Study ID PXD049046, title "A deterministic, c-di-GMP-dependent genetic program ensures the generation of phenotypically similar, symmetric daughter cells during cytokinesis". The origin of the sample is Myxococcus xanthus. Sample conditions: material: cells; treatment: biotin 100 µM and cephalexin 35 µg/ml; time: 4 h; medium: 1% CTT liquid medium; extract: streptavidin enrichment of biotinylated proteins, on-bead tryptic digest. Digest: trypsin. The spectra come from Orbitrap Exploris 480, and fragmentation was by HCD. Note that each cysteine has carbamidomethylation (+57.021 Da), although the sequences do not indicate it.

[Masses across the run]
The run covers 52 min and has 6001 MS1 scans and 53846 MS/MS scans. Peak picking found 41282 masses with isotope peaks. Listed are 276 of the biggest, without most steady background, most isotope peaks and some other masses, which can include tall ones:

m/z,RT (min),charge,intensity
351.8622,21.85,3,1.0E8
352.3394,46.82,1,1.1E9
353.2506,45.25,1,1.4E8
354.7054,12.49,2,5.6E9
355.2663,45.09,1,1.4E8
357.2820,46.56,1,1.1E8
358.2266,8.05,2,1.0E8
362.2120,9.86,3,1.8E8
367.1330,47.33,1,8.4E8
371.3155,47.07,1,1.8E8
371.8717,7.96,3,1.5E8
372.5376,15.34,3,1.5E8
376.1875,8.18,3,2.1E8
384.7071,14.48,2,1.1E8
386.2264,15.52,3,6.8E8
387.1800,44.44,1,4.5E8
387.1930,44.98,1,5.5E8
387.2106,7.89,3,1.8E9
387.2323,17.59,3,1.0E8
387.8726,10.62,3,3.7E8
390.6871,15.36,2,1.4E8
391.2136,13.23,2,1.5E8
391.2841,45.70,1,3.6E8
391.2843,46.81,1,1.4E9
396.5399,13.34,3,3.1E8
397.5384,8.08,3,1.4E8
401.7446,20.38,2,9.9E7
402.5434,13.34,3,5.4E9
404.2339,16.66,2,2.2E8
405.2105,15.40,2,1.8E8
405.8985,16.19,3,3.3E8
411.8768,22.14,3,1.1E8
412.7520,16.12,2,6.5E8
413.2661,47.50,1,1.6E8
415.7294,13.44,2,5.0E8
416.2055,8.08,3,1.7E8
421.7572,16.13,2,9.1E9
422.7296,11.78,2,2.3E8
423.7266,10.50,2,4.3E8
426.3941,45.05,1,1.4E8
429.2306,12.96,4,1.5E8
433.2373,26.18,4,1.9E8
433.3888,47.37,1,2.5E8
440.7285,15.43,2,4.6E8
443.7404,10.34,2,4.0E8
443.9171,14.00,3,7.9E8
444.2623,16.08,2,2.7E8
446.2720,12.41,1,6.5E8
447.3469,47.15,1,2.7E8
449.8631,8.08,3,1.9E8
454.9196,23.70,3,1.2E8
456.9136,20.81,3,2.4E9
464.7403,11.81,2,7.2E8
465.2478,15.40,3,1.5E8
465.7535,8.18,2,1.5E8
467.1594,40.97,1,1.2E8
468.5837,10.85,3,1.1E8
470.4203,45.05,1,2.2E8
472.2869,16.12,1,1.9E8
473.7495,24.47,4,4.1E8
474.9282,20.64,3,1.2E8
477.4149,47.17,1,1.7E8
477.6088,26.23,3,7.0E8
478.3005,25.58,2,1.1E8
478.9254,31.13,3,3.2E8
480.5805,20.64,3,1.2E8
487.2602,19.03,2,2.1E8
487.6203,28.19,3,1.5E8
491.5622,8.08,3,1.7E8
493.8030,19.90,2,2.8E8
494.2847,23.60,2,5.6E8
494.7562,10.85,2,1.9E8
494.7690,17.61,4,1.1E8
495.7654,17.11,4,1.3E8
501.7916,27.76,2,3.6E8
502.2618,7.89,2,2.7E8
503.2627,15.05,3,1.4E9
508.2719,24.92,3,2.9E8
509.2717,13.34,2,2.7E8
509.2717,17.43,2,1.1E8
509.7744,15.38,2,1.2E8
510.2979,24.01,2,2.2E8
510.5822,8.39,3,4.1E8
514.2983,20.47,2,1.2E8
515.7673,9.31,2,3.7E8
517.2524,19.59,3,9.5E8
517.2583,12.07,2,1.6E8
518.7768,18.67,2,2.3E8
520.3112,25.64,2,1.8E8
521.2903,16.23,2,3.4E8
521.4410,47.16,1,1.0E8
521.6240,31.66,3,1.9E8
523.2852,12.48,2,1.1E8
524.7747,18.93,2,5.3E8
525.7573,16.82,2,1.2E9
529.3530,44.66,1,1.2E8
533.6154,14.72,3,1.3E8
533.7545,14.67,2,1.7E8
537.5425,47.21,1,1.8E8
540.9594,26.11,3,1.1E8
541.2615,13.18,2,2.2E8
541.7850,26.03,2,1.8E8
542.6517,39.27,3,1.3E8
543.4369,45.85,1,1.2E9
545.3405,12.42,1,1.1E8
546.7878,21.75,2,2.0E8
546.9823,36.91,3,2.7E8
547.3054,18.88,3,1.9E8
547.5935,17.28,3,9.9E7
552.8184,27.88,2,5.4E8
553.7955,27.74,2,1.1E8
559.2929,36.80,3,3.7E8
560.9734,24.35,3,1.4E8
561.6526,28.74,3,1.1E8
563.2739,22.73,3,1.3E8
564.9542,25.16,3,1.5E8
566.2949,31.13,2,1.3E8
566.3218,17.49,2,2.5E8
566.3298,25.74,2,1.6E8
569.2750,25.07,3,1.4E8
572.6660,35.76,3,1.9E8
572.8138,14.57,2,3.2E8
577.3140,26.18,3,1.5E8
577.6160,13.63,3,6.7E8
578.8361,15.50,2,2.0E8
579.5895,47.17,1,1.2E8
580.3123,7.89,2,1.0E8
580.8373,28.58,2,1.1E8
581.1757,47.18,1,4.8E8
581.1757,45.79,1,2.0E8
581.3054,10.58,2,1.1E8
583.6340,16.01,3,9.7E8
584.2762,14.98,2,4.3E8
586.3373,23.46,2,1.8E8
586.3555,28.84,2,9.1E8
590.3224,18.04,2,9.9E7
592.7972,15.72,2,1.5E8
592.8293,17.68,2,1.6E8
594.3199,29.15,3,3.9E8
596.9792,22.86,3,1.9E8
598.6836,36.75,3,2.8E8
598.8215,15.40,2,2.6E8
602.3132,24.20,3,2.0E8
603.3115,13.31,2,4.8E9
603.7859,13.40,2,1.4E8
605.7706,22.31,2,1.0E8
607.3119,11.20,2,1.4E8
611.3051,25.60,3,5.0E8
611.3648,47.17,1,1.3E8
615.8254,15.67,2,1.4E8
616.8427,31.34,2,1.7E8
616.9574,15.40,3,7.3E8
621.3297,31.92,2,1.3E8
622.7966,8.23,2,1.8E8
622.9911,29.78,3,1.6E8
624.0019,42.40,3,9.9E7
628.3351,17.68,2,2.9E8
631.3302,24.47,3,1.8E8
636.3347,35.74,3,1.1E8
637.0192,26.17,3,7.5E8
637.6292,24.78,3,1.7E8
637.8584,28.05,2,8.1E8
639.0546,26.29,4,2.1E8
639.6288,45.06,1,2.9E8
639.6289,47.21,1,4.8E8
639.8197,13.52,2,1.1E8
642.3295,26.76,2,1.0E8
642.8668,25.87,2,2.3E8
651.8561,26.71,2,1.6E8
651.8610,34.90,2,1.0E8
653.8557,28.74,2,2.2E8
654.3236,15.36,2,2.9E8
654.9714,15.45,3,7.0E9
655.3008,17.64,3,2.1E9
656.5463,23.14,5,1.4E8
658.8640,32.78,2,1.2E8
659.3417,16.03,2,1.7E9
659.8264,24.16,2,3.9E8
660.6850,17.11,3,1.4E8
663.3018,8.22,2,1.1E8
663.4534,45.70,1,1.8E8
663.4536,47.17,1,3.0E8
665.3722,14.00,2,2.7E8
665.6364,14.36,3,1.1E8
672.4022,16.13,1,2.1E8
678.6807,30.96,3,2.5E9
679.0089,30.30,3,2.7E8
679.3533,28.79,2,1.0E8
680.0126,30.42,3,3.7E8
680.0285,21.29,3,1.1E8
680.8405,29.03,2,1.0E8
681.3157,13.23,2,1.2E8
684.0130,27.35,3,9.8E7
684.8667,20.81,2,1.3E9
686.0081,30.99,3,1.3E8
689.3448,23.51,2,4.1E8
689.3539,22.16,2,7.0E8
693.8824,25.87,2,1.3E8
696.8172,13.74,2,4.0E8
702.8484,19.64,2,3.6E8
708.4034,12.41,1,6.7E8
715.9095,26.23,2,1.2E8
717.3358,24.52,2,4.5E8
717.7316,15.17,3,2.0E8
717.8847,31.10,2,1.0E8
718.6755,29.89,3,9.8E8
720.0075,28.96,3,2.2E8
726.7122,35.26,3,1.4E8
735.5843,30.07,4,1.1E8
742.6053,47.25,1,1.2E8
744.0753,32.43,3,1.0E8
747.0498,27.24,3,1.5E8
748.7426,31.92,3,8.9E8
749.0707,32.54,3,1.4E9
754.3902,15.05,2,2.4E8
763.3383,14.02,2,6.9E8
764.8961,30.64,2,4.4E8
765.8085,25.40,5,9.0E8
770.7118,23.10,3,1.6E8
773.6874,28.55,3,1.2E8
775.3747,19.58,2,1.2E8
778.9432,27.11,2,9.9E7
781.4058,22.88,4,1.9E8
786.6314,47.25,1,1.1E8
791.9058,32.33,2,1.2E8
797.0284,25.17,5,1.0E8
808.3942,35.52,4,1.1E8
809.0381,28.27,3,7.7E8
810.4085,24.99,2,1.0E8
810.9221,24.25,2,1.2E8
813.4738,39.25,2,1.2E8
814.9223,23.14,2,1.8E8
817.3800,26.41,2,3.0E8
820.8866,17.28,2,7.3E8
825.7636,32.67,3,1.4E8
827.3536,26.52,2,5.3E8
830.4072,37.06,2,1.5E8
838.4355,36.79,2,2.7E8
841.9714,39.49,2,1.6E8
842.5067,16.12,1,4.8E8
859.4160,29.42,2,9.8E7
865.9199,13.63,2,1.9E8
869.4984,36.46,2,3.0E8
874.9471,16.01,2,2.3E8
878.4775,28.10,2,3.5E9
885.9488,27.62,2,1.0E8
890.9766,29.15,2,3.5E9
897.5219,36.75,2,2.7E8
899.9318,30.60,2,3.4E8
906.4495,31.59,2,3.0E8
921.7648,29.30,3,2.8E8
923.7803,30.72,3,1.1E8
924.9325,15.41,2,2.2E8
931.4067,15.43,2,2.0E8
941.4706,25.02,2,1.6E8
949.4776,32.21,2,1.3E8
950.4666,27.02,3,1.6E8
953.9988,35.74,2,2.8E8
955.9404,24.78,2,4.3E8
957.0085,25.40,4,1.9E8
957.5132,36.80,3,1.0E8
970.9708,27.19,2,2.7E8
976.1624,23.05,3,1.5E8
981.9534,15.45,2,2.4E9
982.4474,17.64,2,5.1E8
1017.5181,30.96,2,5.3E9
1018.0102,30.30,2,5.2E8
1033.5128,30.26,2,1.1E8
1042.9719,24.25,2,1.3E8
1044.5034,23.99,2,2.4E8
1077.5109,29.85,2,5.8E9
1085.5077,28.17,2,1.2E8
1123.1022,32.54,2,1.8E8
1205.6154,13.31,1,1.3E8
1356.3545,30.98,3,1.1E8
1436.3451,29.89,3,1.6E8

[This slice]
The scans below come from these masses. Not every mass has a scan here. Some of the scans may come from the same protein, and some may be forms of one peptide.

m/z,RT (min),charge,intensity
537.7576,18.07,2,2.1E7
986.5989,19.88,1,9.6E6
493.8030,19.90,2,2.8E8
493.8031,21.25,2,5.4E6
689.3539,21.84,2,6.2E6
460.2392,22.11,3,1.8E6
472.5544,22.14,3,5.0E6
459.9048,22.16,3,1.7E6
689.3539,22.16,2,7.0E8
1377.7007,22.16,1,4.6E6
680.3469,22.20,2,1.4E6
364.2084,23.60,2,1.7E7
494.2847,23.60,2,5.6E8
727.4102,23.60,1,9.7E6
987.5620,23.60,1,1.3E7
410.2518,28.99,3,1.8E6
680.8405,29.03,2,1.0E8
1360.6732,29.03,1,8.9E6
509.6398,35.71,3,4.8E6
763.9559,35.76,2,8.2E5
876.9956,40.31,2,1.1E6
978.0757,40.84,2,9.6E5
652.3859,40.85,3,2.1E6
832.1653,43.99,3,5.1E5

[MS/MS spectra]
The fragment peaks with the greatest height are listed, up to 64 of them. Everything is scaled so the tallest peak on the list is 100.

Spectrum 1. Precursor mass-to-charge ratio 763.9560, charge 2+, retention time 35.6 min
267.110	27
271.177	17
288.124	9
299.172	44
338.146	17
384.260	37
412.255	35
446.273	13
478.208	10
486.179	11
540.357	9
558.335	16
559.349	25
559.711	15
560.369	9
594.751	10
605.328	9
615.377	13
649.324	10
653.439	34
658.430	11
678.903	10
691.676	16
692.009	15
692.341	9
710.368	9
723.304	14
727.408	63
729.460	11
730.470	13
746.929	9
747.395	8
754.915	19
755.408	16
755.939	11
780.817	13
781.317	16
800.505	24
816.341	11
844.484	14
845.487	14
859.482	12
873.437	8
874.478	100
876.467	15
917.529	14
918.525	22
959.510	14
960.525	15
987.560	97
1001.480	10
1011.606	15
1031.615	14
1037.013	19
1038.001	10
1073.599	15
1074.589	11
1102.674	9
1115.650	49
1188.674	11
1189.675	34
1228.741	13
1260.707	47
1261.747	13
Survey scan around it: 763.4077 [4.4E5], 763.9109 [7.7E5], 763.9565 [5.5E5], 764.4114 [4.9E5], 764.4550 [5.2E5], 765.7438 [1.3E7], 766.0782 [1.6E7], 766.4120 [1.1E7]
ID: GLGALKIFPLVAGDR
Probability: 90%
Fragment ions: a4 at 271.177 | b4 at 299.172 | a5 at 384.260 | b5 at 412.255 | b6 at 540.357 | y10++ at 558.335 | b7 at 653.439 | y13++ at 678.903 | y7 at 727.408 | b8 at 800.505 | y8 at 874.478 | y9 at 987.560 | y10 at 1115.650 | y11 at 1228.741

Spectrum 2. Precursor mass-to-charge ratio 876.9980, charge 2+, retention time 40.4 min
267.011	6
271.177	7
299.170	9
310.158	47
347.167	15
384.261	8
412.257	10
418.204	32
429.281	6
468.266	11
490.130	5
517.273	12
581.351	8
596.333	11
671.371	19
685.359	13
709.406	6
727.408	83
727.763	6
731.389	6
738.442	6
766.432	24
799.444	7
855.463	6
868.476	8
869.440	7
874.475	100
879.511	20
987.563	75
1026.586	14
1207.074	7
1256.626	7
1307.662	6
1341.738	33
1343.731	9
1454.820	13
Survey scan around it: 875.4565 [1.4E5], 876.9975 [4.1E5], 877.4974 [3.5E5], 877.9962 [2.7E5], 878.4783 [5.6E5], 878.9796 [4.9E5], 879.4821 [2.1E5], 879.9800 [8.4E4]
Compared with scan 1, the neutral mass is about 226.08 Da heavier. Recurring here: scan 1's b4, b5, y7, y8 and y9. Shifted by that mass, divided by the ion's charge: that scan's b6 to 766.432, b7 to 879.511, b8 to 1026.586, y10 to 1341.738, y10++ to 671.371.
ID: GLGALK(+226.08)IFPLVAGDR
Probability: 90%
Fragment ions: a4 at 271.177 | b4 at 299.170 | y3 at 347.167 | a5 at 384.261 | b5 at 412.257 | y4 at 418.204 | LK(+226.08) internal at 468.266 | y5 at 517.273 | LK(+226.08)I internal at 581.351 | y10++ at 671.371 | y7-H2O at 709.406 | y7 at 727.408 | b6 at 766.432 | precursor-NH3++ at 868.476 | y8 at 874.475 | b7 at 879.511 | y9 at 987.563 | b8 at 1026.586 | y10 at 1341.738 | y11 at 1454.820

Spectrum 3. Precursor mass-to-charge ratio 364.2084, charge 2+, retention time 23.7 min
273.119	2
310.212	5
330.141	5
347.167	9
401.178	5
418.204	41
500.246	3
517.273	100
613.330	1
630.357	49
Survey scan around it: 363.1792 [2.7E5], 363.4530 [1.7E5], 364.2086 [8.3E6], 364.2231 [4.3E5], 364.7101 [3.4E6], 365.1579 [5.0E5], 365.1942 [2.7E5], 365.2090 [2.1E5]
Against scan 2, this peptide measures about 1025.58 Da lighter. Shared peaks include that scan's y3, y4 and y5.
ID: PLVAGDR
Probability: 99%
Fragment ions: y2-NH3 at 273.119 | b3 at 310.212 | y3-NH3 at 330.141 | y3 at 347.167 | y4-NH3 at 401.178 | y4 at 418.204 | y5-NH3 at 500.246 | y5 at 517.273 | y6-NH3 at 613.330 | y6 at 630.357

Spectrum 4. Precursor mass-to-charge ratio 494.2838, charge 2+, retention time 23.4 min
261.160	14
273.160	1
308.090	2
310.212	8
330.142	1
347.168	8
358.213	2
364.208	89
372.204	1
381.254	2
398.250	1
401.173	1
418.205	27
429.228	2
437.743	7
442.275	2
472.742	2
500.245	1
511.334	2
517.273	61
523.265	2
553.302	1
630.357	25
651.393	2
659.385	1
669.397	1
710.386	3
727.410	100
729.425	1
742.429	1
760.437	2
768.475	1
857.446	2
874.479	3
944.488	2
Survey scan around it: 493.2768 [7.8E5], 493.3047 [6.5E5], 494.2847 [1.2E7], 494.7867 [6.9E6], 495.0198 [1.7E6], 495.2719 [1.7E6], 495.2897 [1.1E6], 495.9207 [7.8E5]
Against scan 3, this peptide measures about 260.15 Da heavier. The two peak together, so the shorter may have broken off the longer in the ion source. Recurring here: that scan's y3, y4, y5 and y6.
ID: IFPLVAGDR
Probability: 99%
Fragment ions: b2 at 261.160 | PLV internal at 310.212 | y3-NH3 at 330.142 | y3 at 347.168 | b3 at 358.213 | y7++ at 364.208 | y4-NH3 at 401.173 | y4 at 418.205 | y8-NH3++ at 429.228 | y8++ at 437.743 | y5-NH3 at 500.245 | y5 at 517.273 | PLVAGD internal at 553.302 | y6 at 630.357 | y7-NH3 at 710.386 | y7 at 727.410 | y8-NH3 at 857.446 | y8 at 874.479

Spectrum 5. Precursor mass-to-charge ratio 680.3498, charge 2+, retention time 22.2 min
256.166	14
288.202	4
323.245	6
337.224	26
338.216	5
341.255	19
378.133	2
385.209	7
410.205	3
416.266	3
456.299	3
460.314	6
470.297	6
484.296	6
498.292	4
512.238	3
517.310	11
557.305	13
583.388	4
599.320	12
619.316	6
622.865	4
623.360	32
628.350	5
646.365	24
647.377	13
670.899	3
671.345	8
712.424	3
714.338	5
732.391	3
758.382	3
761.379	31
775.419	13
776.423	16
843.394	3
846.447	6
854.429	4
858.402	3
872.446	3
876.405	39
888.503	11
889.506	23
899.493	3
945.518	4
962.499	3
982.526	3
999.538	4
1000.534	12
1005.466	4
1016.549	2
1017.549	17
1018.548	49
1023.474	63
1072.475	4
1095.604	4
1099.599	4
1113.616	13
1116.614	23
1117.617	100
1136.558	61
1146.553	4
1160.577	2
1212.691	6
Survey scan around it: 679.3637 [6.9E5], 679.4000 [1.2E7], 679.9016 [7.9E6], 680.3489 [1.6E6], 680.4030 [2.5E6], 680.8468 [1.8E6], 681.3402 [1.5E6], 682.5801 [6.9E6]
ID: unknown

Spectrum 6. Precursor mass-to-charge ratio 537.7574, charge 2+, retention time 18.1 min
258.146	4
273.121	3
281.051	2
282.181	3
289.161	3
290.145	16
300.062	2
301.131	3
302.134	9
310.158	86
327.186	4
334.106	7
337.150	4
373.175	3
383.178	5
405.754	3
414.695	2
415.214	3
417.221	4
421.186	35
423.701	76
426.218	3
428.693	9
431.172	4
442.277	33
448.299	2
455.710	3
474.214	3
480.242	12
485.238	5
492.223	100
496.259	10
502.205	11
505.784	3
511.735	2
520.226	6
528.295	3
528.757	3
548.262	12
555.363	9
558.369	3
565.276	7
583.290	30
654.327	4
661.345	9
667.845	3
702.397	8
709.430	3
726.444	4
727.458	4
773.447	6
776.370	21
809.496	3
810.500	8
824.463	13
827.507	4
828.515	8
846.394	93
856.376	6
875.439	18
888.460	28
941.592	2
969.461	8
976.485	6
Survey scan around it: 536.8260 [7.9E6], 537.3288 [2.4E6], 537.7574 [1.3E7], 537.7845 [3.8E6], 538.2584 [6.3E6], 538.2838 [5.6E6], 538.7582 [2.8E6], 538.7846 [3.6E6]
ID: DIK(+226.08)AMDR
Probability: 90%
Fragment ions: y2-NH3 at 273.121 | y2 at 290.145 | y5-H2O++ at 414.695 | y3 at 421.186 | y5++ at 423.701 | K(+226.08)A internal at 426.218 | y4-H2O at 474.214 | y6++ at 480.242 | y4 at 492.223 | precursor-H2O++ at 528.757 | b3-H2O at 565.276 | b3 at 583.290 | b4 at 654.327 | y5 at 846.394

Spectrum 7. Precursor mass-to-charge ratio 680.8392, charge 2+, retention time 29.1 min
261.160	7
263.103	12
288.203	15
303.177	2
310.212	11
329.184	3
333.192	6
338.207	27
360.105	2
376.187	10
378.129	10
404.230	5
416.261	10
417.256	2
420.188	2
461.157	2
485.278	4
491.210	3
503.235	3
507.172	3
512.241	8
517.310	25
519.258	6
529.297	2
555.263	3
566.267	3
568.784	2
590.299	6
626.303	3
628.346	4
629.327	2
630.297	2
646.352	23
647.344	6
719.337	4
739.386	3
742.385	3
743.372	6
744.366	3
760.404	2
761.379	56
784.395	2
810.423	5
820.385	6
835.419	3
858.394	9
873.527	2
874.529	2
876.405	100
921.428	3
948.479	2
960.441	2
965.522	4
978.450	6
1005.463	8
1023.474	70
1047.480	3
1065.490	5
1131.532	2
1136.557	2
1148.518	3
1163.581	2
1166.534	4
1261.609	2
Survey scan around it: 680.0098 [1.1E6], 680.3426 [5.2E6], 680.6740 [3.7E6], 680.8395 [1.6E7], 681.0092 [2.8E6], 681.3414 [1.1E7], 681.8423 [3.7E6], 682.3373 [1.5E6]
ID: (-17.03)-QIIFDDETQIR
Probability: 99%
Fragment ions: IF internal at 261.160 | FD internal at 263.103 | y2 at 288.203 | a3 at 310.212 | b3 at 338.207 | DDE internal at 360.105 | IFD internal at 376.187 | FDD internal at 378.129 | y3 at 416.261 | b4 at 485.278 | y8-H2O++ at 503.235 | FDDE internal at 507.172 | y8++ at 512.241 | y4 at 517.310 | y9++ at 568.784 | y5-H2O at 628.346 | y5-NH3 at 629.327 | y5 at 646.352 | y6-H2O at 743.372 | y6 at 761.379 | y7-H2O at 858.394 | y7 at 876.405 | y8-H2O at 1005.463 | y8 at 1023.474 | y9 at 1136.557

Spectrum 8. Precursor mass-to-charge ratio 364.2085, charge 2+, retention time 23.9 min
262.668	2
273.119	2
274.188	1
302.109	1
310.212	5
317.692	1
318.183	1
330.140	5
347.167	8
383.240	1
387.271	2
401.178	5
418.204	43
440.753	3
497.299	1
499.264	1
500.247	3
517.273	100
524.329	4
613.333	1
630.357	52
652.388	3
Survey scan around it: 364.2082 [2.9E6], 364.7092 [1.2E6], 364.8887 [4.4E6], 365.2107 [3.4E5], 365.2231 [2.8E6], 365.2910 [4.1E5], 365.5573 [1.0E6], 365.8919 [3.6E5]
The same precursor as scan 3 and at about the same time. Shared peaks include that scan's b3, y3, y4, y5 and y6.
ID: PLVAGDR
Probability: 99%
Fragment ions: y2-NH3 at 273.119 | b3 at 310.212 | y3-NH3 at 330.140 | y3 at 347.167 | y4-NH3 at 401.178 | y4 at 418.204 | y5-H2O at 499.264 | y5-NH3 at 500.247 | y5 at 517.273 | y6-NH3 at 613.333 | y6 at 630.357

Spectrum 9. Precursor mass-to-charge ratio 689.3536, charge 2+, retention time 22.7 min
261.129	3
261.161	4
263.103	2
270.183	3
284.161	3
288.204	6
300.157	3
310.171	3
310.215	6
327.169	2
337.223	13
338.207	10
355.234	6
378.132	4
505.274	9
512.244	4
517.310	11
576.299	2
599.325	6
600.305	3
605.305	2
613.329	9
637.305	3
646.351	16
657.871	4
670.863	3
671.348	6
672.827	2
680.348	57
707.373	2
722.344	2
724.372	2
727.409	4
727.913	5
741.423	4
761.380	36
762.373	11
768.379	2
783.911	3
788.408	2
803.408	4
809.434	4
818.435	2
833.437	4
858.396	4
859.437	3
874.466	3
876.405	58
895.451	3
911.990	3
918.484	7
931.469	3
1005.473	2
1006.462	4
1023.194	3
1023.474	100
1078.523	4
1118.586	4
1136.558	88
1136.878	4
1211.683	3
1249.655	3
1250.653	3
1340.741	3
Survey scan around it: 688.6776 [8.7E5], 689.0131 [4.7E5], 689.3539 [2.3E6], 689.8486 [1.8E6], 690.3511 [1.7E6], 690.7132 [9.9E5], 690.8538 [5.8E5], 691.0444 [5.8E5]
Relative to scan 7, this peptide measures about 17.03 Da heavier. The peaks in common include scan 7's y2, y4, y5, y6, y7, y8, y8++ and y9. Moved by the same mass: scan 7's b3 to 355.234.
ID: QIIFDDETQIR
Probability: 99%
Fragment ions: IF internal at 261.161 | FD internal at 263.103 | y2 at 288.204 | b3-H2O at 337.223 | b3-NH3 at 338.207 | b3 at 355.234 | FDD internal at 378.132 | y8++ at 512.244 | y4 at 517.310 | b5-H2O at 599.325 | b5-NH3 at 600.305 | y5 at 646.351 | precursor-H2O++ at 680.348 | y6 at 761.380 | y7-H2O at 858.396 | y7 at 876.405 | y8-H2O at 1005.473 | y8 at 1023.474 | y9 at 1136.558 | y10 at 1249.655 | y10 isotope at 1250.653

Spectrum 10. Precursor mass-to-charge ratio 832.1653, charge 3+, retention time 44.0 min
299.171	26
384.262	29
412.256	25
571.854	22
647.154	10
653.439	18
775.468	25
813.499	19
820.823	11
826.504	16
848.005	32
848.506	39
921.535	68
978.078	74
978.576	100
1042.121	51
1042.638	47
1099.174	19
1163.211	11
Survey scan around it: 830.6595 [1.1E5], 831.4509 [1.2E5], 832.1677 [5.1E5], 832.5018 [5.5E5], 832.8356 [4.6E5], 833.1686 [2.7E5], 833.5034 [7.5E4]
Against scan 1, the neutral mass is about 967.58 Da heavier. Shared peaks include scan 1's b4, b5 and b7. Moved by the same mass, divided by the ion's charge: that scan's y10++ to 1042.121 (y20++ here).
ID: GLGALKIFPLVAGDRILGTLVAGSR
Probability: 90%
Fragment ions: b4 at 299.171 | a5 at 384.262 | b5 at 412.256 | y11++ at 571.854 | b7 at 653.439 | y23+++ at 775.468 | y17++ at 848.005 | y17++ isotope at 848.506 | y18++ at 921.535 | y19++ at 978.078 | y19++ isotope at 978.576 | y20++ at 1042.121

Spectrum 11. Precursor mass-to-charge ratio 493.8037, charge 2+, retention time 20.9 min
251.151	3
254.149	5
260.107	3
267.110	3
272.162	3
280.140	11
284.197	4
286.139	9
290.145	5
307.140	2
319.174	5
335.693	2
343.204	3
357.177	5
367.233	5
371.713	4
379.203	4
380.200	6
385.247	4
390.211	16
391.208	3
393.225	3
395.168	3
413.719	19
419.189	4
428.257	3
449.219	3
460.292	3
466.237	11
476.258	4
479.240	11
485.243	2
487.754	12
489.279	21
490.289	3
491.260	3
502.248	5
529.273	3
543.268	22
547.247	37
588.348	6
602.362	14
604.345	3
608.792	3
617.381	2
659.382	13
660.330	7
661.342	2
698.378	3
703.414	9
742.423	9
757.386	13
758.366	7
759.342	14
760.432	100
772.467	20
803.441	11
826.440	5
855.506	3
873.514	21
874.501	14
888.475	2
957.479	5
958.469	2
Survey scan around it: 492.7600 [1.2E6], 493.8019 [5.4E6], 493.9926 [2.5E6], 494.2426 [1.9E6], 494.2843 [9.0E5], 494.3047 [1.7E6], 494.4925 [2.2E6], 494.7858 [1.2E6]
ID: ILGTLVAGSR
Probability: 99%
Fragment ions: LGT-H2O internal at 254.149 | LGT internal at 272.162 | b3 at 284.197 | y3 at 319.174 | y7-H2O++ at 343.204 | b4-H2O at 367.233 | y8-H2O++ at 371.713 | b4 at 385.247 | y4 at 390.211 | y9-H2O++ at 428.257 | y5 at 489.279 | y6 at 602.362 | y7 at 703.414 | y8-H2O at 742.423 | y8 at 760.432 | y9-H2O at 855.506 | y9 at 873.514
Likely interfering peptide: LNHHPVQMQMPIGAEDR, charge 4, m/z 493.99; its peaks: y2 at 290.145 | y3 at 419.189 | y5 at 547.247 | y6 at 660.330 | b6 at 698.378 | y7 at 757.386 | b8 at 957.479

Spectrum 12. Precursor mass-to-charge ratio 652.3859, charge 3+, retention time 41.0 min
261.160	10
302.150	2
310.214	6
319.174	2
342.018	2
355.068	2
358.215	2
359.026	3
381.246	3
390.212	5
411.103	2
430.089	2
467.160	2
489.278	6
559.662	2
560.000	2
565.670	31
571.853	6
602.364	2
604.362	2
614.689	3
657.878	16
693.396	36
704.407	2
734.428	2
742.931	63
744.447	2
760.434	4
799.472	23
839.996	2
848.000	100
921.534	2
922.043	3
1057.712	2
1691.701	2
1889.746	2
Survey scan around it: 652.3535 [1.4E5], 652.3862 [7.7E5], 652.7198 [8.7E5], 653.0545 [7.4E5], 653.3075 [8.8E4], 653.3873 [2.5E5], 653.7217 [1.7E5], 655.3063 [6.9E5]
Relative to scan 10, the neutral mass is about 539.34 Da lighter. Shared peaks include that scan's y11++, y17++ and y18++.
ID: IFPLVAGDRILGTLVAGSR
Probability: 99%
Fragment ions: b2 at 261.160 | y3-NH3 at 302.150 | PLV internal at 310.214 | y3 at 319.174 | b3 at 358.215 | y4 at 390.212 | y5 at 489.278 | y17+++ at 565.670 | y11++ at 571.853 | y6 at 602.364 | y18+++ at 614.689 | y13++ at 657.878 | y14++ at 693.396 | y15++ at 742.931 | y8 at 760.434 | y16++ at 799.472 | y17++ at 848.000 | y18++ at 921.534 | y18++ isotope at 922.043

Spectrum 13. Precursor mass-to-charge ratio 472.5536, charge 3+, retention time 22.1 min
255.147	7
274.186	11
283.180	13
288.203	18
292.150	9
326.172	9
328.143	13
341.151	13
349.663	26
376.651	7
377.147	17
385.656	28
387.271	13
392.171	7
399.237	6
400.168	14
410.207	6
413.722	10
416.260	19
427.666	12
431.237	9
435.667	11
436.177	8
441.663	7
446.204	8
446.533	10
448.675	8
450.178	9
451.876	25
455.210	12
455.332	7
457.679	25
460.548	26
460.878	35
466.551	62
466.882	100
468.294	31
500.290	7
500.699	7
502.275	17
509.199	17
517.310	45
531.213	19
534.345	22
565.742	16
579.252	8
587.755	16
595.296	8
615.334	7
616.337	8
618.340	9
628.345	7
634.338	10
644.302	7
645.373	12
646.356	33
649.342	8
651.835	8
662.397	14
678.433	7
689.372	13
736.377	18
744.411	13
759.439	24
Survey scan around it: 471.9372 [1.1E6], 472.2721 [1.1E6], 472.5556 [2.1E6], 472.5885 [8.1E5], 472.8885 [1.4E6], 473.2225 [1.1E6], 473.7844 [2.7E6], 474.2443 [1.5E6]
Relative to scan 9, this peptide measures about 37.95 Da heavier. Recurring here: scan 9's y2, y4 and y5. Moved by the same mass, divided by the ion's charge: scan 9's y8++ to 531.213.
ID: QIIFDDETQIR + a calcium ion in place of two protons (+37.947 Da) (site open)
Probability: 90%
Fragment ions: y2 at 288.203 | y9+++ at 392.171 | y3-NH3 at 399.237 | y6++ at 400.168 | y3 at 416.260 | y7-H2O++ at 448.675 | y7++ at 457.679 | precursor-H2O+++ at 466.551 | precursor-NH3+++ at 466.882 | y4-NH3 at 500.290 | y4 at 517.310 | y8++ at 531.213 | y9-NH3++ at 579.252 | y9++ at 587.755 | y5-H2O at 628.345 | y10++ at 644.302 | y5 at 646.356

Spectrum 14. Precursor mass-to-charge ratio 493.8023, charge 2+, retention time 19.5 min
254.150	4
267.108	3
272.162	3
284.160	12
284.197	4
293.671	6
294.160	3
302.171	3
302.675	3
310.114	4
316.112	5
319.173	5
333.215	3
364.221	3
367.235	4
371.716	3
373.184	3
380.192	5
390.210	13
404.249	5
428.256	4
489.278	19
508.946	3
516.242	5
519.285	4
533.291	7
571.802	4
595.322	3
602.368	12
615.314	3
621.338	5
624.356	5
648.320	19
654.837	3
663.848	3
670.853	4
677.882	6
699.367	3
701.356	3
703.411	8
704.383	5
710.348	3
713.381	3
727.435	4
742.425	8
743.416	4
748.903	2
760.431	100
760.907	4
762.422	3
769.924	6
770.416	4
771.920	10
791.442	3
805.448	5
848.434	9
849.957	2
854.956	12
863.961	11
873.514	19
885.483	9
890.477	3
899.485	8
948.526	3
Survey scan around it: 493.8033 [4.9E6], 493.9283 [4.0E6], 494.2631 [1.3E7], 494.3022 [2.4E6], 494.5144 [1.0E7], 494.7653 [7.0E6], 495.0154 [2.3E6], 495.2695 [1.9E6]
The same precursor as scan 11. The peaks in common include that scan's b3, y3, y4, y5, y6, y7, y8 and y9.
ID: ILGTLVAGSR
Probability: 99%
Fragment ions: LGT-H2O internal at 254.150 | LGT internal at 272.162 | b3 at 284.197 | y3 at 319.173 | b4-H2O at 367.235 | y8-H2O++ at 371.716 | y4-NH3 at 373.184 | y4 at 390.210 | y9-H2O++ at 428.256 | y5 at 489.278 | y6 at 602.368 | y7 at 703.411 | y8-H2O at 742.425 | y8 at 760.431 | y9 at 873.514

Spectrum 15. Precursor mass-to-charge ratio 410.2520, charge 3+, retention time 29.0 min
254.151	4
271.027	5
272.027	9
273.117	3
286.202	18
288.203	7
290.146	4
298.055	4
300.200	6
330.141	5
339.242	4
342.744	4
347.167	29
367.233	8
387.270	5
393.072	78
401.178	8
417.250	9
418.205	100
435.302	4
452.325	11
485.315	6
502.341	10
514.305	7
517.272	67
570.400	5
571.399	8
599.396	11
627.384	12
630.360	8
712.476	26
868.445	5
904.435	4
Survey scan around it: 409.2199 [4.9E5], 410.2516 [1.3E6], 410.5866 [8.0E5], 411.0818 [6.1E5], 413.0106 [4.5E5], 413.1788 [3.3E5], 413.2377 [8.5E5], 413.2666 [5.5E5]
Relative to scan 4, the neutral mass is about 241.18 Da heavier. Shared peaks include that scan's y3, y4, y5 and y6. Shifted by that mass: scan 4's b2 to 502.341 (b4 here), b3 to 599.396 (b5 here).
ID: LKIFPLVAGDR
Probability: 99%
Fragment ions: y2-NH3 at 273.117 | y2 at 290.146 | b5++ at 300.200 | y3-NH3 at 330.141 | y3 at 347.167 | y4-NH3 at 401.178 | y4 at 418.205 | b4-NH3 at 485.315 | b4 at 502.341 | y5 at 517.272 | a5 at 571.399 | b5 at 599.396 | y6 at 630.360 | b6 at 712.476

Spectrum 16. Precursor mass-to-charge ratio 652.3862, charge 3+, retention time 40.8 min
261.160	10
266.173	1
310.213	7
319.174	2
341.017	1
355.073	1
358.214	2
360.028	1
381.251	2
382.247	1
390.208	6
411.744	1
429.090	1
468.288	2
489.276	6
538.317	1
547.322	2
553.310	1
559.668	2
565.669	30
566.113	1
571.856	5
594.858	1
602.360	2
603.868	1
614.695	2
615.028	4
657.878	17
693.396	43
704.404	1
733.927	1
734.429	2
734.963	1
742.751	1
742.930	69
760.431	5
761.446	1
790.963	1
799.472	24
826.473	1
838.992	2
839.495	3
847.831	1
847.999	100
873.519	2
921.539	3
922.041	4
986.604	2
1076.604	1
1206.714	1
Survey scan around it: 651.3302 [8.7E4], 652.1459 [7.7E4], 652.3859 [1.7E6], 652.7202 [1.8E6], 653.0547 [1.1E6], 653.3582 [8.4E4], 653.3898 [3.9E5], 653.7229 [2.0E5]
The same precursor as scan 12 and at about the same time. The peaks in common include scan 12's y13++, y14++, y15++, y16++, y17++, y17+++, y18++ and y18+++.
ID: IFPLVAGDRILGTLVAGSR
Probability: 99%
Fragment ions: b2 at 261.160 | PLV internal at 310.213 | y3 at 319.174 | b3 at 358.214 | PLVA internal at 381.251 | y4 at 390.208 | y5 at 489.276 | y17+++ at 565.669 | y11++ at 571.856 | y6 at 602.360 | y18+++ at 614.695 | y18+++ isotope at 615.028 | y13++ at 657.878 | y14++ at 693.396 | b14++ at 733.927 | y15-NH3++ at 734.429 | y15++ at 742.930 | y8 at 760.431 | y16-NH3++ at 790.963 | y16++ at 799.472 | b17-NH3++ at 838.992 | y17-NH3++ at 839.495 | y17++ at 847.999 | y9 at 873.519 | y18++ at 921.539 | y18++ isotope at 922.041 | y10 at 986.604

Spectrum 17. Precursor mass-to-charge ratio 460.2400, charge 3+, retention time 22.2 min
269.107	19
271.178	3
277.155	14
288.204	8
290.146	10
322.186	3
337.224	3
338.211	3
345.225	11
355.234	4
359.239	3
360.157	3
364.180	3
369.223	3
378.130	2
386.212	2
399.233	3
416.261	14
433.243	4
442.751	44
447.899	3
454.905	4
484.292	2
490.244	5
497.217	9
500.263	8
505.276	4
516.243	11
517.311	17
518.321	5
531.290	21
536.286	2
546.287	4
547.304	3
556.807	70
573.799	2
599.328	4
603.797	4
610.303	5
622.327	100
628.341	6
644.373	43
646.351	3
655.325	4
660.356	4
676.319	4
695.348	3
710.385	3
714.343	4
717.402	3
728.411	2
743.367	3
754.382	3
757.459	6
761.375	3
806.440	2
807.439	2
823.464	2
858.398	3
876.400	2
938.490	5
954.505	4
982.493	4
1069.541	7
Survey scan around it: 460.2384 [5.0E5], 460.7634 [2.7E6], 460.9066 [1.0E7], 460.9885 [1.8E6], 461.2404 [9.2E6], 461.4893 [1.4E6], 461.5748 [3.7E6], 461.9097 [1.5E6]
ID: QIIFDDETQIR picked at isotope +1
Probability: 90%
Fragment ions: y2-NH3 at 271.178 | y2 at 288.204 | b3-H2O at 337.224 | b3-NH3 at 338.211 | b3 at 355.234 | y3-NH3 at 399.233 | y3 at 416.261 | b4-H2O at 484.292 | y4 at 517.311 | b5-H2O at 599.328 | y5-H2O at 628.341 | y5 at 646.351 | b6-H2O at 714.343 | y6-H2O at 743.367 | y6 at 761.375 | y7-H2O at 858.398 | y7 at 876.400

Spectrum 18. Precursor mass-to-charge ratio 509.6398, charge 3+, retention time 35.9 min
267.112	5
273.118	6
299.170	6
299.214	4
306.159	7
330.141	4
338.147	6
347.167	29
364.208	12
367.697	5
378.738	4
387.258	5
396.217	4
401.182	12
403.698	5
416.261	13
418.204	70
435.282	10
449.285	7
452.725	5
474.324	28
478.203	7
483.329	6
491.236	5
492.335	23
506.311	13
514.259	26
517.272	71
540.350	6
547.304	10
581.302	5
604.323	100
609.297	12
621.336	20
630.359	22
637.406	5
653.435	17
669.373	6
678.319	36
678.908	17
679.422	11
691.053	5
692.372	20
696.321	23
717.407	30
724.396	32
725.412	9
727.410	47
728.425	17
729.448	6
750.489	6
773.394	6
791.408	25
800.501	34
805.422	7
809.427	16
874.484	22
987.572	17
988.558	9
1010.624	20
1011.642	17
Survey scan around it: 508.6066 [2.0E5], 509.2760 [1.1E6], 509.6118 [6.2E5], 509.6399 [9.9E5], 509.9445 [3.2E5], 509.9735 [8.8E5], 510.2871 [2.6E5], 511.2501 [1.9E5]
The same neutral mass as scan 1, in a different charge state and at about the same time. Recurring here: scan 1's b4, b6, b7, b8, y7, y8, y9 and y13++.
ID: GLGALKIFPLVAGDR
Probability: 99%
Fragment ions: y2-NH3 at 273.118 | b4 at 299.170 | y3-NH3 at 330.141 | y3 at 347.167 | y7++ at 364.208 | y4-NH3 at 401.182 | y4 at 418.204 | b9++ at 449.285 | y5 at 517.272 | b6 at 540.350 | y6 at 630.359 | b7 at 653.435 | y13++ at 678.908 | y7 at 727.410 | b8 at 800.501 | y8 at 874.484 | y9 at 987.572
Likely interfering peptide: EHASALSLLGMLQR, charge 3, m/z 509.28; its peaks: b3 at 338.147 | y3 at 416.261 | y4 at 547.304 | y5 at 604.323 | b6 at 609.297 | y6 at 717.407

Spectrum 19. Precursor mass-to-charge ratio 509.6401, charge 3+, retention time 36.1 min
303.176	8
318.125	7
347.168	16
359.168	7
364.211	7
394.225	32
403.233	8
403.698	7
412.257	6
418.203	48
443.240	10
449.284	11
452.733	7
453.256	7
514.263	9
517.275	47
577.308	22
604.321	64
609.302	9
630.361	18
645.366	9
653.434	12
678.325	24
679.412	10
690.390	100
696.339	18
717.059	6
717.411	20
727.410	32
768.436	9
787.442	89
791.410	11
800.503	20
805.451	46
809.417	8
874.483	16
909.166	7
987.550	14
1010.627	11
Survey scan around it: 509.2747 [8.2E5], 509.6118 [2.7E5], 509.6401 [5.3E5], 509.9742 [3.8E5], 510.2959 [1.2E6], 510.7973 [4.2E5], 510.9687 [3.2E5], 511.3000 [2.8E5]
The same precursor as scan 18 and at about the same time. Recurring here: that scan's y3, y4, y5, y6, y7, y7++, y8 and y9.
ID: GLGALKIFPLVAGDR
Probability: 99%
Fragment ions: y3 at 347.168 | y7++ at 364.211 | b5 at 412.257 | y4 at 418.203 | b9++ at 449.284 | y5 at 517.275 | y6 at 630.361 | b7 at 653.434 | y7 at 727.410 | b8 at 800.503 | y8 at 874.483 | y9 at 987.550 | b10 at 1010.627
Likely interfering peptide: EHASALSLLGMLQR, charge 3, m/z 509.28; its peaks: y2 at 303.176 | y5 at 604.321 | b6 at 609.302 | y6 at 717.411 | b8 at 809.417

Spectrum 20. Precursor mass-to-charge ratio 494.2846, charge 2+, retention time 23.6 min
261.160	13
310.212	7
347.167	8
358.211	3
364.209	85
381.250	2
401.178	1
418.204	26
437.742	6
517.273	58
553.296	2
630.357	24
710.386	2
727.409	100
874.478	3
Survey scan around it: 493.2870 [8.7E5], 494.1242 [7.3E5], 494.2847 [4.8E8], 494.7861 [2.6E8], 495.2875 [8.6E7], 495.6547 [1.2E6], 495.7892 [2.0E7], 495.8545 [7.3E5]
The same precursor as scan 4 and at about the same time. Recurring here: that scan's y3, y4, y5, y6, y7, y7++, y8 and y8++.
ID: IFPLVAGDR
Probability: 99%
Fragment ions: b2 at 261.160 | PLV internal at 310.212 | y3 at 347.167 | b3 at 358.211 | y7++ at 364.209 | PLVA internal at 381.250 | y4-NH3 at 401.178 | y4 at 418.204 | y8++ at 437.742 | y5 at 517.273 | PLVAGD internal at 553.296 | y6 at 630.357 | y7-NH3 at 710.386 | y7 at 727.409 | y8 at 874.478

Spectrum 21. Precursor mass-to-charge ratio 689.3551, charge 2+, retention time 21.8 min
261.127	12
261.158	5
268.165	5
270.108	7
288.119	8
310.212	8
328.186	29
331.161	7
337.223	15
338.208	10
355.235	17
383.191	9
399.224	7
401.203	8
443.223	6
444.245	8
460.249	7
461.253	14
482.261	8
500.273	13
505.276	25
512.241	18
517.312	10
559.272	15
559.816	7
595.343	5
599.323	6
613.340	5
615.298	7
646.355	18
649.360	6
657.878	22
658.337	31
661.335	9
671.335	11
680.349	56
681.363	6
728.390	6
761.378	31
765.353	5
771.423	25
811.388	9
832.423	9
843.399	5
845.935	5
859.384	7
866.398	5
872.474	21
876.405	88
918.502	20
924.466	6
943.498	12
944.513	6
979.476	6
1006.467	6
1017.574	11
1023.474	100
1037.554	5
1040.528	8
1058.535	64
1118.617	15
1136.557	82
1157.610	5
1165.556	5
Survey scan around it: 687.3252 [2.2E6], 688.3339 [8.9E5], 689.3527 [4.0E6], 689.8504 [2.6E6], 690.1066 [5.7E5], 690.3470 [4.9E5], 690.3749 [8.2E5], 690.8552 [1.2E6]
Same precursor as scan 9. Recurring here: scan 9's b3, y4, y5, y6, y7, y8, y8++ and y9.
ID: QIIFDDETQIR
Probability: 99%
Fragment ions: IF internal at 261.158 | b3-H2O at 337.223 | b3-NH3 at 338.208 | b3 at 355.235 | y8++ at 512.241 | y4 at 517.312 | b5-H2O at 599.323 | y5 at 646.355 | precursor-H2O++ at 680.349 | y6 at 761.378 | y7-NH3 at 859.384 | y7 at 876.405 | y8 at 1023.474 | y9 at 1136.557

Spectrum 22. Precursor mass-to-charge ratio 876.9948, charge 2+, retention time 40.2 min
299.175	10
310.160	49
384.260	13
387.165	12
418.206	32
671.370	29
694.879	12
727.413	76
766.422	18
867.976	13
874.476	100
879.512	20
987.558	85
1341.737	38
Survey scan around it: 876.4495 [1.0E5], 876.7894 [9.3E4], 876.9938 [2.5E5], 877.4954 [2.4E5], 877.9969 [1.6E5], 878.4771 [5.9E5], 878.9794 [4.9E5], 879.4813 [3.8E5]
ID: GLGALK(+226.08)IFPLVAGDR
Probability: 40%
Fragment ions: b4 at 299.175 | y4 at 418.206 | y10++ at 671.370 | y7 at 727.413 | b6 at 766.422 | precursor-H2O++ at 867.976 | y8 at 874.476 | b7 at 879.512 | y9 at 987.558 | y10 at 1341.737

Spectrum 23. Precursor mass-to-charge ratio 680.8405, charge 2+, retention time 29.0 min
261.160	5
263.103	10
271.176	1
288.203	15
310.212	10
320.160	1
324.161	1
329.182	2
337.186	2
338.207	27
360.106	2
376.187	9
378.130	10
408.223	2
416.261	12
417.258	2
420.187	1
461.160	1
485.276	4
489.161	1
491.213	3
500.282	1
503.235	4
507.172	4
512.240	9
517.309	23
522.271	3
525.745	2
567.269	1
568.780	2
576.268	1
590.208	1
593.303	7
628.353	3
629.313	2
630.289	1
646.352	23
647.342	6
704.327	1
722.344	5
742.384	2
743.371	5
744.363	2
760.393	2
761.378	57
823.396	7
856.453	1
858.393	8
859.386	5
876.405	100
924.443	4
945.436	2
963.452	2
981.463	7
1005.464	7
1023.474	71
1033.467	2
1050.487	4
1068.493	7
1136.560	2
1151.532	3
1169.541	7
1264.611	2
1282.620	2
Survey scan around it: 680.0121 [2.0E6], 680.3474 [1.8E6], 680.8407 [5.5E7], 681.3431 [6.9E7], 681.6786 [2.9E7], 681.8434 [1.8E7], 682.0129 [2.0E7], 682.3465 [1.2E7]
Same precursor as scan 7 and at about the same time. Shared peaks include scan 7's y4, y5, y6, y7, y8, y8++, y9 and y9++.
ID: (-17.03)-QIIFDDETQIR
Probability: 99%
Fragment ions: IF internal at 261.160 | FD internal at 263.103 | y2-NH3 at 271.176 | y2 at 288.203 | a3 at 310.212 | b3 at 338.207 | DDE internal at 360.106 | IFD internal at 376.187 | FDD internal at 378.130 | y3 at 416.261 | b4 at 485.276 | IFDD internal at 491.213 | y4-NH3 at 500.282 | y8-H2O++ at 503.235 | FDDE internal at 507.172 | y8++ at 512.240 | y4 at 517.309 | y9++ at 568.780 | y5 at 646.352 | y6-H2O at 743.371 | y6 at 761.378 | y7-H2O at 858.393 | y7-NH3 at 859.386 | y7 at 876.405 | y8-H2O at 1005.464 | y8 at 1023.474 | y9 at 1136.560 | b10-NH3 at 1169.541

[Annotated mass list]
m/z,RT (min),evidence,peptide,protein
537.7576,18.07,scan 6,DIK(+226.08)AMDR,diguanylate cyclase (Q1D632)
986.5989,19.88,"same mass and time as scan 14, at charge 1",ILGTLVAGSR,diguanylate cyclase (Q1D632)
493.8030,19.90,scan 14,ILGTLVAGSR,diguanylate cyclase (Q1D632)
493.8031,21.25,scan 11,ILGTLVAGSR,diguanylate cyclase (Q1D632)
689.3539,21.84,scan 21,QIIFDDETQIR,diguanylate cyclase (Q1D632)
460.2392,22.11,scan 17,QIIFDDETQIR picked at isotope +1,diguanylate cyclase (Q1D632)
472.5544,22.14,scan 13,"QIIFDDETQIR and a calcium ion in place of two protons (+37.947 Da), position not fixed by the fragments",diguanylate cyclase (Q1D632)
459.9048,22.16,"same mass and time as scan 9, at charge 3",QIIFDDETQIR,diguanylate cyclase (Q1D632)
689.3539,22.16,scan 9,QIIFDDETQIR,diguanylate cyclase (Q1D632)
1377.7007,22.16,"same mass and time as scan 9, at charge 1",QIIFDDETQIR,diguanylate cyclase (Q1D632)
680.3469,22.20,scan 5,unlabelled,-
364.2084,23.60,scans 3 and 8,PLVAGDR,diguanylate cyclase (Q1D632)
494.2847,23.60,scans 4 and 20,IFPLVAGDR,diguanylate cyclase (Q1D632)
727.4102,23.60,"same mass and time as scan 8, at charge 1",PLVAGDR,diguanylate cyclase (Q1D632)
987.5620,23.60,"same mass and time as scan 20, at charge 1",IFPLVAGDR,diguanylate cyclase (Q1D632)
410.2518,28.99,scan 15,LKIFPLVAGDR,diguanylate cyclase (Q1D632)
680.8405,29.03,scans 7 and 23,(-17.03)-QIIFDDETQIR,diguanylate cyclase (Q1D632)
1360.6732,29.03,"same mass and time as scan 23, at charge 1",(-17.03)-QIIFDDETQIR,diguanylate cyclase (Q1D632)
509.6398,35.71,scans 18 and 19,GLGALKIFPLVAGDR,diguanylate cyclase (Q1D632)
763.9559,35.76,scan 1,GLGALKIFPLVAGDR,diguanylate cyclase (Q1D632)
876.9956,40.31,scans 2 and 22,GLGALK(+226.08)IFPLVAGDR,diguanylate cyclase (Q1D632)
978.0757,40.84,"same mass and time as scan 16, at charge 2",IFPLVAGDRILGTLVAGSR,diguanylate cyclase (Q1D632)
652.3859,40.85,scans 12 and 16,IFPLVAGDRILGTLVAGSR,diguanylate cyclase (Q1D632)
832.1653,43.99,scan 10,GLGALKIFPLVAGDRILGTLVAGSR,diguanylate cyclase (Q1D632)

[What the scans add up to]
- Scans 1, 2, 3, 4, 6, 7, 8, 9, 10, 11, 12, 13, 14, 15, 16, 17, 18, 19, 20, 21 and 23: 9 peptides of diguanylate cyclase (MXAN_3705, Q1D632). These scans cover residues 454-496 of its 710 residues. Scan 22 may belong here too.